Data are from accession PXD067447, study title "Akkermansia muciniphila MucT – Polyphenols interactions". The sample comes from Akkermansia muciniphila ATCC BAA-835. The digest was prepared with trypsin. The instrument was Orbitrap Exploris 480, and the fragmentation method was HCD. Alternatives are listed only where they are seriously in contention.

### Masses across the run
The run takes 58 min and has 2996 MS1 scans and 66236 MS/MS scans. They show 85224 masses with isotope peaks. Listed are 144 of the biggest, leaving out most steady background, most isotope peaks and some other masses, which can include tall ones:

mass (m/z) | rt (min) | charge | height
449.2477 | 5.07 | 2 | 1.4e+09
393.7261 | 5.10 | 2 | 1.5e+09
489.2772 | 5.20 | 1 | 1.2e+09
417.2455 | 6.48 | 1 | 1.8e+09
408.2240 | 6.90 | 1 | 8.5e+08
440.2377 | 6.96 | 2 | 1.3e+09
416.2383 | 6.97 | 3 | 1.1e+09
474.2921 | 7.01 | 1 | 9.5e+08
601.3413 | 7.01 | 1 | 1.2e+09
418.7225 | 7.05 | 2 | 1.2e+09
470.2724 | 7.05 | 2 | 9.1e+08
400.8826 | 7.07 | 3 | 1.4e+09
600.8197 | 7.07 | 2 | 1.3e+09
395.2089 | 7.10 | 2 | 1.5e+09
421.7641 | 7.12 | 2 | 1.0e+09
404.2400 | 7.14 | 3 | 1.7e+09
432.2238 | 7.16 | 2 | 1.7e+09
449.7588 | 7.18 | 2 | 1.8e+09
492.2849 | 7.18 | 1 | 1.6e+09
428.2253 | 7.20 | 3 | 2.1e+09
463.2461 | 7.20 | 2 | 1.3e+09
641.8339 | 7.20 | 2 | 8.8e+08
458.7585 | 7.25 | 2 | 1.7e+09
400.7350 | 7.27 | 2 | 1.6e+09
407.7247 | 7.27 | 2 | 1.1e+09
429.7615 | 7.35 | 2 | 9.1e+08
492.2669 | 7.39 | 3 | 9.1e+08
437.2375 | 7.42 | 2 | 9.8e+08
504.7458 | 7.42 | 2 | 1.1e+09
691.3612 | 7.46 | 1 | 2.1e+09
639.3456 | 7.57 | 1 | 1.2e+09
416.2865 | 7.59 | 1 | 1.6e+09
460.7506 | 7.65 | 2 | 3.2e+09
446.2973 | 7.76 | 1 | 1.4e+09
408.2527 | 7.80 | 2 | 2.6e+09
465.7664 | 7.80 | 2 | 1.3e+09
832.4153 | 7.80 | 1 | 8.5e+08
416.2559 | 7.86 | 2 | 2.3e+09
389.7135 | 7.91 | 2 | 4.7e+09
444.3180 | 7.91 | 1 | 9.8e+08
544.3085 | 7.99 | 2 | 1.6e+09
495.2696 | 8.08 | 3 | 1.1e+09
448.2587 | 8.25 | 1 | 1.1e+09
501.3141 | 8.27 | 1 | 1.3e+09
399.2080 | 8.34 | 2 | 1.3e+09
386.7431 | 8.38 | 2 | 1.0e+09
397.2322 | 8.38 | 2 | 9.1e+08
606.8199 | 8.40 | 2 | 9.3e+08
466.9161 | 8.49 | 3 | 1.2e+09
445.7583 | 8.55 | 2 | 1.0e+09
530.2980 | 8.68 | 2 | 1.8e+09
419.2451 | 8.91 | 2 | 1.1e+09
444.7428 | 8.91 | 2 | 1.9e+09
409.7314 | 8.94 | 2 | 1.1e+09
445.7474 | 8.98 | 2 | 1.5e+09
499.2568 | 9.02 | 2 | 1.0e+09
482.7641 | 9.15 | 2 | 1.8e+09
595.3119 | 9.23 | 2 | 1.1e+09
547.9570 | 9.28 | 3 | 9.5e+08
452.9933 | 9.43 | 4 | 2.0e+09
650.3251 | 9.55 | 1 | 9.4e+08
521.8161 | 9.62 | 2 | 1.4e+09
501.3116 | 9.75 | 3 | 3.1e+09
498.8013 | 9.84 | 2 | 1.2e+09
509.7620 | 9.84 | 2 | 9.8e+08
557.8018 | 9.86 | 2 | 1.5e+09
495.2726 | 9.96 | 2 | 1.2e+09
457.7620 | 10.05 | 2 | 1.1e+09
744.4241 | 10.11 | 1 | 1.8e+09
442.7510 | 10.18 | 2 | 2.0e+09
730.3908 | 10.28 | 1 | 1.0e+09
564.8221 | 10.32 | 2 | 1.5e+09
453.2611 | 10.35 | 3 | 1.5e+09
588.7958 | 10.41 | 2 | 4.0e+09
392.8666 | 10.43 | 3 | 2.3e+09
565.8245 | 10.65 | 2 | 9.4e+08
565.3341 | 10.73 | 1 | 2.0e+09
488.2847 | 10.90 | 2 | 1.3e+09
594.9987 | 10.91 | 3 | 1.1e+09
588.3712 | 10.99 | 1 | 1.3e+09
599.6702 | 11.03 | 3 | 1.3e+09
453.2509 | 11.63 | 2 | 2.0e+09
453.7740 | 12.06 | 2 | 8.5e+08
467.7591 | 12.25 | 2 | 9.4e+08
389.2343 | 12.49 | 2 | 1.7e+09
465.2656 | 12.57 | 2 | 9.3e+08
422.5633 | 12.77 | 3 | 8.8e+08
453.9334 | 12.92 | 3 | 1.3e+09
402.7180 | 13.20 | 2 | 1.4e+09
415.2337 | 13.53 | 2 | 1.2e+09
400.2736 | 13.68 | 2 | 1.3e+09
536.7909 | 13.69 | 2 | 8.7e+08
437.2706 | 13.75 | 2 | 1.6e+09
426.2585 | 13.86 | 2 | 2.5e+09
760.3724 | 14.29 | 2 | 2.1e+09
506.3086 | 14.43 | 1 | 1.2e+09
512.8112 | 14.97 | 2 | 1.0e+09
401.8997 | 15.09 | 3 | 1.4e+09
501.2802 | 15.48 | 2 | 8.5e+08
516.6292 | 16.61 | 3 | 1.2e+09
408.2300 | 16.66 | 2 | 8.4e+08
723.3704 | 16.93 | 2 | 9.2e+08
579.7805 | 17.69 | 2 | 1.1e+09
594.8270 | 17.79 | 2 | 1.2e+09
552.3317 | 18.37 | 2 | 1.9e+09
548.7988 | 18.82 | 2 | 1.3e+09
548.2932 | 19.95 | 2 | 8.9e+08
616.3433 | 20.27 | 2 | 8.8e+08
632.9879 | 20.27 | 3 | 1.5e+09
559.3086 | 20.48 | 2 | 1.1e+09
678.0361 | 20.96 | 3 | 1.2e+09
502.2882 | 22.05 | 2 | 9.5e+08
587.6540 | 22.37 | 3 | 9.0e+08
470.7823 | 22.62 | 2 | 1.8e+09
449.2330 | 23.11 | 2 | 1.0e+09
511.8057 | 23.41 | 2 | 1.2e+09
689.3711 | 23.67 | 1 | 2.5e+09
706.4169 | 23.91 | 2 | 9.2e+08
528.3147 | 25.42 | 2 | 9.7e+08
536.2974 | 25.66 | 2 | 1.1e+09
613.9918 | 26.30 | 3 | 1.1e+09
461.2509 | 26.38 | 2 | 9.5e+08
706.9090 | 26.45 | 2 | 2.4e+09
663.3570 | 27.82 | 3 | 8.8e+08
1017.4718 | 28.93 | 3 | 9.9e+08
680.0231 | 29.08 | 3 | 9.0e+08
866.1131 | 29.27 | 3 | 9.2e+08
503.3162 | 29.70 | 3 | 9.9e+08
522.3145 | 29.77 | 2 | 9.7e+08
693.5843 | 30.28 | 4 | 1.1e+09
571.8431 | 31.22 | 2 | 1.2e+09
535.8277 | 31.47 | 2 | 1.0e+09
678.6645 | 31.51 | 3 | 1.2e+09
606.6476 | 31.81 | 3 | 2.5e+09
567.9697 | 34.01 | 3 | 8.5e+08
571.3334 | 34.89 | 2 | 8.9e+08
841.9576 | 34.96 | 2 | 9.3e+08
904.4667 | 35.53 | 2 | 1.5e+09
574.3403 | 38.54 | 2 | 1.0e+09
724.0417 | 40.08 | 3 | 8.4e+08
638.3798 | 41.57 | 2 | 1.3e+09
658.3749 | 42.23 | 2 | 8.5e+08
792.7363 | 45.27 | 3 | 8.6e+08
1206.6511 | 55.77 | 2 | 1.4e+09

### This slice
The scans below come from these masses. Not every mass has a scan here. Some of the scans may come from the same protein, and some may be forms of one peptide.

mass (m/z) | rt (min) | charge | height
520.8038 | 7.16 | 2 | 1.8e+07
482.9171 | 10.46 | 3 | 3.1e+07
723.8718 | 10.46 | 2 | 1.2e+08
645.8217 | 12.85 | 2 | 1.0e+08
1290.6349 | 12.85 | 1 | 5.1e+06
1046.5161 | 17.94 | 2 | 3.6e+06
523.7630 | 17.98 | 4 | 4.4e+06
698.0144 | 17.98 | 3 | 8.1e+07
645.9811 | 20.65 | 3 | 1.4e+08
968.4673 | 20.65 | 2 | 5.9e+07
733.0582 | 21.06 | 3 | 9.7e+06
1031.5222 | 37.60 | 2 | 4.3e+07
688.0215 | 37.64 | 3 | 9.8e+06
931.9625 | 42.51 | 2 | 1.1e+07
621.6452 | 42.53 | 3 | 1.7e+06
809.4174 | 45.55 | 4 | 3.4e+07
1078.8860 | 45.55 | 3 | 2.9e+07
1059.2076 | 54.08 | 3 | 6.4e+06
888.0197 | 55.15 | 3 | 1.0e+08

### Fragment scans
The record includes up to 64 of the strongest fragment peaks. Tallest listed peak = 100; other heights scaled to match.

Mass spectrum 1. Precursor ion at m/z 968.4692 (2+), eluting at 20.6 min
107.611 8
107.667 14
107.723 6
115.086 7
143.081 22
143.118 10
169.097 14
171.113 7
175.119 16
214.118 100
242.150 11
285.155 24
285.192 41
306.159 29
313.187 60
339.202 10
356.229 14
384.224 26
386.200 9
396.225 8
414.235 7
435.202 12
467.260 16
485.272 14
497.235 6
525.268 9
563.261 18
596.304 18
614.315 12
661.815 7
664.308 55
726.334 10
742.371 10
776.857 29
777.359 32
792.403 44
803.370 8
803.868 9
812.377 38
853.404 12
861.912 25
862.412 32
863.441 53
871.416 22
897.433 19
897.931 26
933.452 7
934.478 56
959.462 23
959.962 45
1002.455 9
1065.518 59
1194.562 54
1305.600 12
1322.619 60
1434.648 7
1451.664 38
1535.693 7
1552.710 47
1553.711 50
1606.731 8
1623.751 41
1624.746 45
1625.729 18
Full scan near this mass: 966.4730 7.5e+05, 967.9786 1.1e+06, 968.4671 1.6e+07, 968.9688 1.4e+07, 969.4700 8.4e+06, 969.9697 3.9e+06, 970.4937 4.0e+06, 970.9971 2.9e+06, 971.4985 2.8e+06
Matched peaks:
175.119 → y1
306.159 → y2
435.202 → y3
563.261 → y4
664.308 → y5
792.403 → y6
863.441 → y7
934.478 → y8
1065.518 → y9
1194.562 → y10
1322.619 → y11
661.815 → y11++
1451.664 → y12
726.334 → y12++
1552.710 → y13
776.857 → y13++
1623.751 → y14
812.377 → y14++
861.912 → y15++
897.433 → y16++
143.081 → b2
214.118 → b3
313.187 → b4
384.224 → b5
485.272 → b6
614.315 → b7
742.371 → b8
871.416 → b9
1002.455 → b10
1305.600 → y11-NH3
1434.648 → y12-NH3
1535.693 → y13-NH3
1606.731 → y14-NH3
803.370 → y14-H2O++
803.868 → y14-NH3++
467.260 → b6-H2O
596.304 → b7-H2O
853.404 → b9-H2O
115.086 → a2
285.192 → a4
356.229 → a5
959.462 → precursor-H2O++
959.962 → precursor-NH3++
143.118 → int. AV-CO
171.113 → int. AV
242.150 → int. AAV
777.359 → y13++ M+1
862.412 → y15++ M+1
897.931 → y16++ M+1
1553.711 → y13 M+1
1624.746 → y14 M+1
Ranking:
* AAAVATEQEMAAKTQEMR [almost certain, 99%]
Protein: Flotillin-like protein FloA (floA, B2UQ16)

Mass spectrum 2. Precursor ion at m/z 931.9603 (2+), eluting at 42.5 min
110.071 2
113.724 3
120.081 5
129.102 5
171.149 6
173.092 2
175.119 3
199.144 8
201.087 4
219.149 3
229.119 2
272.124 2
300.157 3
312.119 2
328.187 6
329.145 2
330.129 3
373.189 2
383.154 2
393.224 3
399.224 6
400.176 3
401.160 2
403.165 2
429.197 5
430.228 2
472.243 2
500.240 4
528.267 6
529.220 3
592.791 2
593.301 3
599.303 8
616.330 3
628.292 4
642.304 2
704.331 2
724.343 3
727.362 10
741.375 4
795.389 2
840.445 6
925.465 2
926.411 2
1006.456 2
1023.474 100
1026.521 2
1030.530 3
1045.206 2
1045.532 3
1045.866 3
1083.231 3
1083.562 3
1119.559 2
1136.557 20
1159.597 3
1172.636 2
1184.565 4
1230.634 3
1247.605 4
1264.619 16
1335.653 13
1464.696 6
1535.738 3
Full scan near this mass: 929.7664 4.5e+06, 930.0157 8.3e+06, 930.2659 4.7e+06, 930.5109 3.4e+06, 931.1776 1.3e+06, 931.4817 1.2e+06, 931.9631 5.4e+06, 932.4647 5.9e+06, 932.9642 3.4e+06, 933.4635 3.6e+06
Matched peaks:
175.119 → y1
393.224 → y3
593.301 → y5
724.343 → y6
795.389 → y7
1023.474 → y9
1136.557 → y10
1264.619 → y11
1335.653 → y12
1464.696 → y13
1535.738 → y14
199.144 → b2
328.187 → b3
399.224 → b4
528.267 → b5
599.303 → b6
727.362 → b7
840.445 → b8
1006.456 → y9-NH3
171.149 → a2
173.092 → int. EA-CO
201.087 → int. EA
229.119 → int. VE
272.124 → int. AEA
300.157 → int. VEA
312.119 → int. EAE-H2O
329.145 → int. EAQ
330.129 → int. EAE
403.165 → int. AMAE
429.197 → int. VEAE
120.081 → imm(F)
Ranking:
* VVEAEAQIPMAMAEAFR [almost certain, 99%]
Protein: Flotillin-like protein FloA (floA, B2UQ16)

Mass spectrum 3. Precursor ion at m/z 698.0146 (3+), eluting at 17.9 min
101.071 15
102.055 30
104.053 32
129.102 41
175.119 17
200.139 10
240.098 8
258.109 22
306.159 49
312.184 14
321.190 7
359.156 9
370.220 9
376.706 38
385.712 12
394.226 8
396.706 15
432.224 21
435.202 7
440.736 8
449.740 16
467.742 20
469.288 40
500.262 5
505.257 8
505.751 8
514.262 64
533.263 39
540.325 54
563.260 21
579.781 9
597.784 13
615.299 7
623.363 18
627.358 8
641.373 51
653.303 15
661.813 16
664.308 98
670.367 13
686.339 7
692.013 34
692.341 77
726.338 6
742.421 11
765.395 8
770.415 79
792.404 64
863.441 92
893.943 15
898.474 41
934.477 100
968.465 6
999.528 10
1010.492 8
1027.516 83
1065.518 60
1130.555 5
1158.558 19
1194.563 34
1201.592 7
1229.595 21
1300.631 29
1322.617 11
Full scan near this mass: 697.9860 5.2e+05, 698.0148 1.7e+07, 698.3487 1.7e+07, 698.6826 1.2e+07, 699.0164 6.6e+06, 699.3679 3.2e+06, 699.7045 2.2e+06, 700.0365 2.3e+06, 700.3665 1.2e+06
Compared with scan 1, the neutral mass is about 156.10 Da heavier. The peaks in common include that scan's y6, y7, y8, y9, y10, y11, y11++ and y12++. Moved by the same mass: that scan's b3 to 370.220 (b4 here), b4 to 469.288 (b5 here), b5 to 540.325 (b6 here), b6 to 641.373 (b7 here), b7 to 770.415 (b8 here).
Matched peaks:
175.119 → y1
306.159 → y2
435.202 → y3
563.260 → y4
664.308 → y5
792.404 → y6
396.706 → y6++
863.441 → y7
432.224 → y7++
934.477 → y8
467.742 → y8++
1065.518 → y9
533.263 → y9++
1194.563 → y10
597.784 → y10++
1322.617 → y11
661.813 → y11++
726.338 → y12++
968.465 → y18++
370.220 → b4
469.288 → b5
540.325 → b6
641.373 → b7
321.190 → b7++
770.415 → b8
385.712 → b8++
898.474 → b9
449.740 → b9++
1027.516 → b10
514.262 → b10++
1158.558 → b11
579.781 → b11++
1229.595 → b12
615.299 → b12++
1300.631 → b13
765.395 → b15++
893.943 → b17++
653.303 → y11-NH3++
623.363 → b7-H2O
312.184 → b7-H2O++
376.706 → b8-H2O++
440.736 → b9-H2O++
1010.492 → b10-NH3
505.257 → b10-H2O++
505.751 → b10-NH3++
742.421 → a8
999.528 → a10
1130.555 → a11
1201.592 → a12
692.013 → precursor-H2O+++
692.341 → precursor-NH3+++
200.139 → int. AK
240.098 → int. EQ-H2O
258.109 → int. EQ
359.156 → int. TEQ
101.071 → imm(Q)
102.055 → imm(E)
104.053 → imm(M)
Ranking:
* RAAAVATEQEMAAKTQEMR [almost certain, 99%]
Protein: Flotillin-like protein FloA (floA, B2UQ16)

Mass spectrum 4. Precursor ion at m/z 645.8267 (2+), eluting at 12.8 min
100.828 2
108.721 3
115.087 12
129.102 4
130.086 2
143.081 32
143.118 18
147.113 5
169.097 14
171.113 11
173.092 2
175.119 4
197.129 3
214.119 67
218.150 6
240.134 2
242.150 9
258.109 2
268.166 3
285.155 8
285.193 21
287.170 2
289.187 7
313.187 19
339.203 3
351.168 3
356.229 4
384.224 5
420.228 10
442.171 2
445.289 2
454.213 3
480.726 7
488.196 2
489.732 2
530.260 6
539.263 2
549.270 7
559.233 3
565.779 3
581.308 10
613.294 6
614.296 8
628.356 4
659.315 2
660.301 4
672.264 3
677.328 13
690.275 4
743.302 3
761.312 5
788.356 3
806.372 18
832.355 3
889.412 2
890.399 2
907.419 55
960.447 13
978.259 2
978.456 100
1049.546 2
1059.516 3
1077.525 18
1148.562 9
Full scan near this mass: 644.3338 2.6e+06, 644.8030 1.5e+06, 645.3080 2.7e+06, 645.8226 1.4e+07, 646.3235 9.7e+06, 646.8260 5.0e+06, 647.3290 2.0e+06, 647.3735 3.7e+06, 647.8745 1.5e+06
Compared with scan 1, the neutral mass is about 645.29 Da lighter. Shared peaks include scan 1's b2, b3, b4 and b5. Moved by the same mass: that scan's y6 to 147.113 (y1 here), y7 to 218.150 (y2 here), y8 to 289.187 (y3 here), y9 to 420.228 (y4 here), y10 to 549.270 (y5 here).
Matched peaks:
147.113 → y1
218.150 → y2
289.187 → y3
420.228 → y4
549.270 → y5
677.328 → y6
806.372 → y7
907.419 → y8
454.213 → y8++
978.456 → y9
489.732 → y9++
1077.525 → y10
539.263 → y10++
1148.562 → y11
143.081 → b2
214.119 → b3
313.187 → b4
384.224 → b5
129.102 → y1-H2O
130.086 → y1-NH3
659.315 → y6-H2O
660.301 → y6-NH3
788.356 → y7-H2O
889.412 → y8-H2O
890.399 → y8-NH3
960.447 → y9-H2O
480.726 → y9-H2O++
1059.516 → y10-H2O
530.260 → y10-H2O++
565.779 → y11-H2O++
115.087 → a2
285.193 → a4
356.229 → a5
143.118 → int. AV-CO
171.113 → int. AV
173.092 → int. AT
242.150 → int. AAV
258.109 → int. EQ
488.196 → int. TEQE
Ranking:
* AAAVATEQEMAAK [highly likely, 90%]
Protein: Flotillin-like protein FloA (floA, B2UQ16)

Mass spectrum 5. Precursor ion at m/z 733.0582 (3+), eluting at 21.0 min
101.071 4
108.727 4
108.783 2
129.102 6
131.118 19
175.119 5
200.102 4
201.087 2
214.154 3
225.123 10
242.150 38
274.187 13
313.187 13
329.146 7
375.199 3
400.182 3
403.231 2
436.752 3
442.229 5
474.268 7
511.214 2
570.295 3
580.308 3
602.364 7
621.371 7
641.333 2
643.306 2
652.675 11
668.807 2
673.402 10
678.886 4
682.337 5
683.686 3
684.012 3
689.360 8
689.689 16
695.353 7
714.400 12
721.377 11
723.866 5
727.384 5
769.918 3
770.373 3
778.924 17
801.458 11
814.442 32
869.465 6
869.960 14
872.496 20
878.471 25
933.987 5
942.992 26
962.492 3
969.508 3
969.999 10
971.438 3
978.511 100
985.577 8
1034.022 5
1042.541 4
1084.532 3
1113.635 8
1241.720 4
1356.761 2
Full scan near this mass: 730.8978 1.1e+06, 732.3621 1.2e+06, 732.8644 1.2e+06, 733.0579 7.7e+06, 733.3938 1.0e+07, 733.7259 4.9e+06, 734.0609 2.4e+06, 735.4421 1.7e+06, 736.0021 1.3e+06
Matched peaks:
175.119 → y1
274.187 → y2
403.231 → y3
474.268 → y4
602.364 → y5
673.402 → y6
801.458 → y7
872.496 → y8
436.752 → y8++
985.577 → y9
1113.635 → y10
621.371 → y11++
1356.761 → y12
678.886 → y12++
714.400 → y13++
778.924 → y14++
814.442 → y15++
878.471 → y16++
942.992 → y17++
978.511 → y18++
652.675 → y18+++
1042.541 → y19++
242.150 → b2
313.187 → b3
442.229 → b4
770.373 → b7
1084.532 → b10
962.492 → b18++
769.918 → y14-H2O++
869.465 → y16-H2O++
869.960 → y16-NH3++
933.987 → y17-H2O++
969.508 → y18-H2O++
969.999 → y18-NH3++
1034.022 → y19-NH3++
225.123 → b2-NH3
214.154 → a2
727.384 → precursor-NH3+++
200.102 → int. QA
201.087 → int. AE
329.146 → int. QAE
400.182 → int. AEQA
101.071 → imm(Q)
Ranking:
* LQAEQAEADKQIAQAKAEVR [almost certain, 99%]
Protein: Flotillin-like protein FloA (floA, B2UQ16)

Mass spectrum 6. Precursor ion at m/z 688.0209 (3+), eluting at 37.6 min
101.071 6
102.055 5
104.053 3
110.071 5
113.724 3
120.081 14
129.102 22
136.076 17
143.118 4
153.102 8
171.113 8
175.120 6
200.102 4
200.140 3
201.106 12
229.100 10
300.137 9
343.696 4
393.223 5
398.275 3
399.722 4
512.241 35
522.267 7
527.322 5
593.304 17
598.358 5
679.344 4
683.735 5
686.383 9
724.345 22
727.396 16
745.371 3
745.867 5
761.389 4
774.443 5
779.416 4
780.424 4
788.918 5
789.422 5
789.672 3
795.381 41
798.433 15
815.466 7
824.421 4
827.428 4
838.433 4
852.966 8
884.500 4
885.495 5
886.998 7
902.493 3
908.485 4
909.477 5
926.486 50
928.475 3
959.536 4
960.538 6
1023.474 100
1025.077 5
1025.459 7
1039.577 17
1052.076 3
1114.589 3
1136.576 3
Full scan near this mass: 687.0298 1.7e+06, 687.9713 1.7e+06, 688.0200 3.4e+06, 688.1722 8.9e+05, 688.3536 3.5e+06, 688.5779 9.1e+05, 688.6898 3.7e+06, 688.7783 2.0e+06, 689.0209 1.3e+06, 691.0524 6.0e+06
Compared with scan 2, this peptide measures about 199.13 Da heavier. The peaks in common include that scan's y1, y3, y5, y6, y7, y9 and y10. Moved by the same mass: scan 2's b2 to 398.275 (b4 here), b3 to 527.322 (b5 here), b4 to 598.358 (b6 here), b5 to 727.396 (b7 here), b6 to 798.433 (b8 here).
Matched peaks:
175.120 → y1
393.223 → y3
522.267 → y4
593.304 → y5
724.345 → y6
795.381 → y7
1023.474 → y9
512.241 → y9++
1136.576 → y10
200.140 → b2
398.275 → b4
527.322 → b5
598.358 → b6
727.396 → b7
798.433 → b8
399.722 → b8++
926.486 → b9
1039.577 → b10
780.424 → b8-H2O
908.485 → b9-H2O
909.477 → b9-NH3
200.102 → int. AQ
201.106 → int. PM-CO
229.100 → int. PM
300.137 → int. PMA
101.071 → imm(Q)
102.055 → imm(E)
104.053 → imm(M)
120.081 → imm(F)
Ranking:
* AKVVEAEAQIPMAMAEAFR [almost certain, 99%]
Protein: Flotillin-like protein FloA (floA, B2UQ16)

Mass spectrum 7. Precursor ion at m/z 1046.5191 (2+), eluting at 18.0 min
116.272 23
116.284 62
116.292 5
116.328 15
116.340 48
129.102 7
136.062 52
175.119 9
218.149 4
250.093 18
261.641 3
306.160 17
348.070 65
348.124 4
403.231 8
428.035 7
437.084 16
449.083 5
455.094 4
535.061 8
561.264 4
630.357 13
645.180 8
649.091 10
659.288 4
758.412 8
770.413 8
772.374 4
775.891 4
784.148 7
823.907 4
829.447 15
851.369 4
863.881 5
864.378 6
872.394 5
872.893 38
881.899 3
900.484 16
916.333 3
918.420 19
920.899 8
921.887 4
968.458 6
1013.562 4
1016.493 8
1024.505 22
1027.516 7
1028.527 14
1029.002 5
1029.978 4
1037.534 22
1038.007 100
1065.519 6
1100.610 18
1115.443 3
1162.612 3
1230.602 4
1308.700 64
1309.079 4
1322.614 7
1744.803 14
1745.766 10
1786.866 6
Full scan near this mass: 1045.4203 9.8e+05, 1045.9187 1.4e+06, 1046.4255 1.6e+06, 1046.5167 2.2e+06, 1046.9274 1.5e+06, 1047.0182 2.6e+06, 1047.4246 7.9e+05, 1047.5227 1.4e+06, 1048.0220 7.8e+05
The same neutral mass as scan 3, at another charge and at about the same time. Shared peaks include that scan's b8, b10, y1, y2, y9, y11 and y18++.
Matched peaks:
175.119 → y1
306.160 → y2
1065.519 → y9
1322.614 → y11
968.458 → y18++
770.413 → b8
1027.516 → b10
1786.866 → b17
1038.007 → precursor-NH3++
Ranking:
* RAAAVATEQEMAAKTQEMR [highly likely, 90%]
Protein: Flotillin-like protein FloA (floA, B2UQ16)

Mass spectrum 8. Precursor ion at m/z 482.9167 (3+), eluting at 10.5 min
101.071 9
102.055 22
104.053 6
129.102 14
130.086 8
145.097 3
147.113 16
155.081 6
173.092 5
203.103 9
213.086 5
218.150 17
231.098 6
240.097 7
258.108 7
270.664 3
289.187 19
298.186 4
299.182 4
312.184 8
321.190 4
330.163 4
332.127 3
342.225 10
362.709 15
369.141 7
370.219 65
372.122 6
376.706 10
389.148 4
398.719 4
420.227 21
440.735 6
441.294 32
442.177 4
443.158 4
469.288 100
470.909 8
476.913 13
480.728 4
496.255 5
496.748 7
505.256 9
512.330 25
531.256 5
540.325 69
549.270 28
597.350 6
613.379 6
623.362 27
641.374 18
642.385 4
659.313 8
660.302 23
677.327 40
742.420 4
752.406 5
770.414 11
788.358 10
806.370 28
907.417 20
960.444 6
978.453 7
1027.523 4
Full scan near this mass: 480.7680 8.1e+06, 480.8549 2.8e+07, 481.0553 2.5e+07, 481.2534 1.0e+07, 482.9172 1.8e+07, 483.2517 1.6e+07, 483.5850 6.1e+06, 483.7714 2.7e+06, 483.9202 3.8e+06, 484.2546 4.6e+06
Against scan 4, this peptide measures about 156.09 Da heavier. Shared peaks include scan 4's y2, y3, y4, y5, y6, y7, y8 and y9. Shifted by that mass: that scan's b4 to 469.288 (b5 here), b5 to 540.325 (b6 here).
Matched peaks:
147.113 → y1
218.150 → y2
289.187 → y3
145.097 → y3++
420.227 → y4
549.270 → y5
677.327 → y6
806.370 → y7
907.417 → y8
978.453 → y9
299.182 → b3
370.219 → b4
469.288 → b5
540.325 → b6
270.664 → b6++
641.374 → b7
321.190 → b7++
770.414 → b8
1027.523 → b10
129.102 → y1-H2O
130.086 → y1-NH3
531.256 → y5-H2O
659.313 → y6-H2O
660.302 → y6-NH3
330.163 → y6-H2O++
788.358 → y7-H2O
960.444 → y9-H2O
480.728 → y9-H2O++
623.362 → b7-H2O
312.184 → b7-H2O++
752.406 → b8-H2O
376.706 → b8-H2O++
440.735 → b9-H2O++
505.256 → b10-H2O++
342.225 → a4
441.294 → a5
512.330 → a6
613.379 → a7
742.420 → a8
476.913 → precursor-H2O+++
155.081 → int. AT-H2O
173.092 → int. AT
203.103 → int. TE-CO
213.086 → int. TE-H2O
231.098 → int. TE
240.097 → int. EQ-H2O
258.108 → int. EQ
332.127 → int. EMA
389.148 → int. QEM
101.071 → imm(Q)
102.055 → imm(E)
104.053 → imm(M)
Ranking:
* RAAAVATEQEMAAK [almost certain, 99%]
Protein: Flotillin-like protein FloA (floA, B2UQ16)

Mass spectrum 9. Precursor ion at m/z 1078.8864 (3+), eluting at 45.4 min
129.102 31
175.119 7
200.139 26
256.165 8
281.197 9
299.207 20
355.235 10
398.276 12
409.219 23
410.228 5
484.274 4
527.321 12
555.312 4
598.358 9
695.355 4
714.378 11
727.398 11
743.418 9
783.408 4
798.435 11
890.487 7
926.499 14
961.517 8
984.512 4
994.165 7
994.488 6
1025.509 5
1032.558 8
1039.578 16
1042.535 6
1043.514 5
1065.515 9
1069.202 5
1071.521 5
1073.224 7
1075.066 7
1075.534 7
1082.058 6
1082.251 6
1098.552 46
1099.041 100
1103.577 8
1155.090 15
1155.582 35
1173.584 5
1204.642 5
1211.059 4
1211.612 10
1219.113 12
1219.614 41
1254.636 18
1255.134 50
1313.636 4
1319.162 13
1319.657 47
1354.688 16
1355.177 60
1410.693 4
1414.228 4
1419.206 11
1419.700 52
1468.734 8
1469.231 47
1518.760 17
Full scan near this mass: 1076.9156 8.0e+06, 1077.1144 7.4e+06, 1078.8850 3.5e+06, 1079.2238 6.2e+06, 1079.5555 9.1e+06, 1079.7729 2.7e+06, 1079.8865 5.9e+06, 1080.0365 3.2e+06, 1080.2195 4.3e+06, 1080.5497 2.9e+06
Compared with scan 6, the neutral mass is about 1172.60 Da heavier. Recurring here: scan 6's b4, b5, b6, b7, b8, b9, b10 and y1. Moved by the same mass, divided by the ion's charge: that scan's y9++ to 1098.552 (y20++ here).
Matched peaks:
175.119 → y1
409.219 → y3
783.408 → y14++
1098.552 → y20++
1155.090 → y21++
1219.113 → y22++
1254.636 → y23++
1319.162 → y24++
1354.688 → y25++
1419.206 → y26++
1468.734 → y27++
200.139 → b2
299.207 → b3
398.276 → b4
527.321 → b5
598.358 → b6
727.398 → b7
798.435 → b8
926.499 → b9
1039.578 → b10
1173.584 → y11-H2O
1410.693 → y26-NH3++
281.197 → b3-H2O
1099.041 → b21-H2O++
1073.224 → precursor-NH3+++
1155.582 → y21++ M+1
1255.134 → y23++ M+1
Ranking:
* AKVVEAEAQIPMAMAEAFRNGNLGVLDYAR [highly likely, 90%]
Protein: Flotillin-like protein FloA (floA, B2UQ16)

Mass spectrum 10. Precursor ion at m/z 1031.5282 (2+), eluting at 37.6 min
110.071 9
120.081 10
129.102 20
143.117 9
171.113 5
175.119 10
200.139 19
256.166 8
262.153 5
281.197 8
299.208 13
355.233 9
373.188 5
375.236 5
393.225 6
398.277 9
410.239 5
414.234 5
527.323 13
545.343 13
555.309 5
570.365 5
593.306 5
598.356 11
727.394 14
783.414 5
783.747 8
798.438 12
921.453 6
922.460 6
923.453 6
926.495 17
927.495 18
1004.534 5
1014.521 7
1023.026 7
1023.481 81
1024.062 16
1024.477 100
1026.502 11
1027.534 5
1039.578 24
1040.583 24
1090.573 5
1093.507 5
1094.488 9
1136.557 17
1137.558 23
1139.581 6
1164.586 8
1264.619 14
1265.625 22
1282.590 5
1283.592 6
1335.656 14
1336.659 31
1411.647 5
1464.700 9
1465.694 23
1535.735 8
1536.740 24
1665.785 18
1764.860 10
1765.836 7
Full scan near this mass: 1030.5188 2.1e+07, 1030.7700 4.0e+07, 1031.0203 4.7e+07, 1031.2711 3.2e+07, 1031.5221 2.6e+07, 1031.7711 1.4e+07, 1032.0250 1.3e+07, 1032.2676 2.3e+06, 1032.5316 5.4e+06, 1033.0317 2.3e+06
The same neutral mass as scan 6, at another charge and at about the same time. Shared peaks include scan 6's b8, b9, b10, y1, y3, y5, y9 and y10.
Matched peaks:
175.119 → y1
393.225 → y3
593.306 → y5
1023.481 → y9
1136.557 → y10
1264.619 → y11
1335.656 → y12
1464.700 → y13
1535.735 → y14
200.139 → b2
299.208 → b3
398.277 → b4
527.323 → b5
598.356 → b6
727.394 → b7
798.438 → b8
926.495 → b9
1039.578 → b10
923.453 → y17-NH3++
281.197 → b3-H2O
570.365 → a6
410.239 → int. AQIP
120.081 → imm(F)
927.495 → b9 M+1
1024.477 → y9 M+1
1040.583 → b10 M+1
1137.558 → y10 M+1
Ranking:
* AKVVEAEAQIPMAMAEAFR [almost certain, 99%]
Protein: Flotillin-like protein FloA (floA, B2UQ16)

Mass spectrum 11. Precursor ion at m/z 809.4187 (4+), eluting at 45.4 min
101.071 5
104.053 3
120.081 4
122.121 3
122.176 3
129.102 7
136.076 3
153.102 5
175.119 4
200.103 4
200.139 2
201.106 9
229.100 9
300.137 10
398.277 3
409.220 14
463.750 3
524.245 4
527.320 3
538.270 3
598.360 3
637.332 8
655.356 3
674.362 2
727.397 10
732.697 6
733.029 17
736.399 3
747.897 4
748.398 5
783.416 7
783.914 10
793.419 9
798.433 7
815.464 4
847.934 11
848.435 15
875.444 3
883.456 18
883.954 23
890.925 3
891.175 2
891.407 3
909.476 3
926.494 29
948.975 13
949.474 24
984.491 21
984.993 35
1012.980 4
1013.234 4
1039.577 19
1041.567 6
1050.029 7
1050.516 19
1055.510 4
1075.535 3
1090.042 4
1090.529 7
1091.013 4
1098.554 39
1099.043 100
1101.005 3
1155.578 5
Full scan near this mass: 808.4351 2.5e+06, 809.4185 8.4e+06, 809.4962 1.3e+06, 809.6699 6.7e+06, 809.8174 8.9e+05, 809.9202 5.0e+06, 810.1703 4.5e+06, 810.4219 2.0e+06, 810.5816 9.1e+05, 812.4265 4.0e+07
The same neutral mass as scan 9, at another charge and at about the same time. Recurring here: scan 9's b6, b7, b8, b9, b10, y1, y3 and y14++.
Matched peaks:
175.119 → y1
409.220 → y3
524.245 → y4
637.332 → y5
736.399 → y6
793.419 → y7
674.362 → y12++
747.897 → y13++
783.416 → y14++
847.934 → y15++
883.456 → y16++
948.975 → y17++
984.491 → y18++
732.697 → y20+++
200.139 → b2
398.277 → b4
527.320 → b5
598.360 → b6
727.397 → b7
798.433 → b8
926.494 → b9
463.750 → b9++
1039.577 → b10
909.476 → b9-NH3
1099.043 → b21-H2O++
200.103 → int. AQ
201.106 → int. PM-CO
229.100 → int. PM
300.137 → int. PMA
101.071 → imm(Q)
104.053 → imm(M)
120.081 → imm(F)
136.076 → imm(Y)
748.398 → y13++ M+1
783.914 → y14++ M+1
848.435 → y15++ M+1
883.954 → y16++ M+1
949.474 → y17++ M+1
984.993 → y18++ M+1
Ranking:
* AKVVEAEAQIPMAMAEAFRNGNLGVLDYAR [almost certain, 99%]
Protein: Flotillin-like protein FloA (floA, B2UQ16)

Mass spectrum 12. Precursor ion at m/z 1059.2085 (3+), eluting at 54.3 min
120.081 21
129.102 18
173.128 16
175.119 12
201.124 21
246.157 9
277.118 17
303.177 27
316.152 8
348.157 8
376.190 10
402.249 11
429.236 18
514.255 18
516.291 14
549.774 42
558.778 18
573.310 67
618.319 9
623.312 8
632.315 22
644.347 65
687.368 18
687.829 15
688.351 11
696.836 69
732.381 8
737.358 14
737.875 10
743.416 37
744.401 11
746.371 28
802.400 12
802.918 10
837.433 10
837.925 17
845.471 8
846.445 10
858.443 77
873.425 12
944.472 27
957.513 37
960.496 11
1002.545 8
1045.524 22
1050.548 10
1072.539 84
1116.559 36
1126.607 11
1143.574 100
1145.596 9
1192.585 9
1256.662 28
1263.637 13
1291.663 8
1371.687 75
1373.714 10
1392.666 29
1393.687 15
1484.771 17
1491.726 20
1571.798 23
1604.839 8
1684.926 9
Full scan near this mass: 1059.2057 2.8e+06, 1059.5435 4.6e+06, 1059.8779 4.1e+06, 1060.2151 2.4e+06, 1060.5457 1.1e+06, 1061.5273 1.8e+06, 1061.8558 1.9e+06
Matched peaks:
175.119 → y1
246.157 → y2
303.177 → y3
402.249 → y4
516.291 → y5
573.310 → y6
644.347 → y7
743.416 → y8
858.443 → y9
957.513 → y10
1072.539 → y11
1143.574 → y12
1256.662 → y13
1371.687 → y14
1484.771 → y15
1571.798 → y16
201.124 → b2
687.368 → b7
802.400 → b8
873.425 → b9
944.472 → b10
1045.524 → b11
1116.559 → b12
558.778 → b12++
1263.637 → b13
632.315 → b13++
1392.666 → b14
696.836 → b14++
1491.726 → b15
746.371 → b15++
1604.839 → b16
802.918 → b16++
960.496 → b19++
514.255 → b5-NH3
549.774 → b12-H2O++
623.312 → b13-H2O++
687.829 → b14-H2O++
737.358 → b15-H2O++
837.433 → b17-H2O++
837.925 → b17-NH3++
173.128 → a2
277.118 → int. FE
316.152 → int. SID
348.157 → int. AFE
376.190 → int. FEV
429.236 → int. EVLS
120.081 → imm(F)
Ranking:
* TVSDKGVDAATAFEVLSIDIADVDVAGNVGAR [almost certain, 99%]
Protein: Flotillin-like protein FloA (floA, B2UQ16)

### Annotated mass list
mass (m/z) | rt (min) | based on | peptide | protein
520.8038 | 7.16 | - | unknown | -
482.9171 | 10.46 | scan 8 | RAAAVATEQEMAAK | floA
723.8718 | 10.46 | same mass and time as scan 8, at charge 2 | RAAAVATEQEMAAK | floA
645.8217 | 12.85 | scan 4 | AAAVATEQEMAAK | floA
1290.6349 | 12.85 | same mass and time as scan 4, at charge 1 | AAAVATEQEMAAK | floA
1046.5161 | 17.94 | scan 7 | RAAAVATEQEMAAKTQEMR | floA
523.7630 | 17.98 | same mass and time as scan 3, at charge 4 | RAAAVATEQEMAAKTQEMR | floA
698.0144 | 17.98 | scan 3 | RAAAVATEQEMAAKTQEMR | floA
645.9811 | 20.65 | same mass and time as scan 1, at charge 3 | AAAVATEQEMAAKTQEMR | floA
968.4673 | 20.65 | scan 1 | AAAVATEQEMAAKTQEMR | floA
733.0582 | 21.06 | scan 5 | LQAEQAEADKQIAQAKAEVR | floA
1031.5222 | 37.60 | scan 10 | AKVVEAEAQIPMAMAEAFR | floA
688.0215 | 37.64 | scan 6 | AKVVEAEAQIPMAMAEAFR | floA
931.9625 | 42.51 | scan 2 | VVEAEAQIPMAMAEAFR | floA
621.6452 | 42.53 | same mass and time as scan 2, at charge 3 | VVEAEAQIPMAMAEAFR | floA
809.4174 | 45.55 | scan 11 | AKVVEAEAQIPMAMAEAFRNGNLGVLDYAR | floA
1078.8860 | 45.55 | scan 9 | AKVVEAEAQIPMAMAEAFRNGNLGVLDYAR | floA
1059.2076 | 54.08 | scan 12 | TVSDKGVDAATAFEVLSIDIADVDVAGNVGAR | floA
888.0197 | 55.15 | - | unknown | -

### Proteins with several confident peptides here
- Scans 1, 2, 3, 4, 5, 6, 7, 8, 9, 10, 11 and 12: 9 peptides of Flotillin-like protein FloA (floA, B2UQ16). These scans cover residues 224-324 of its 349 residues.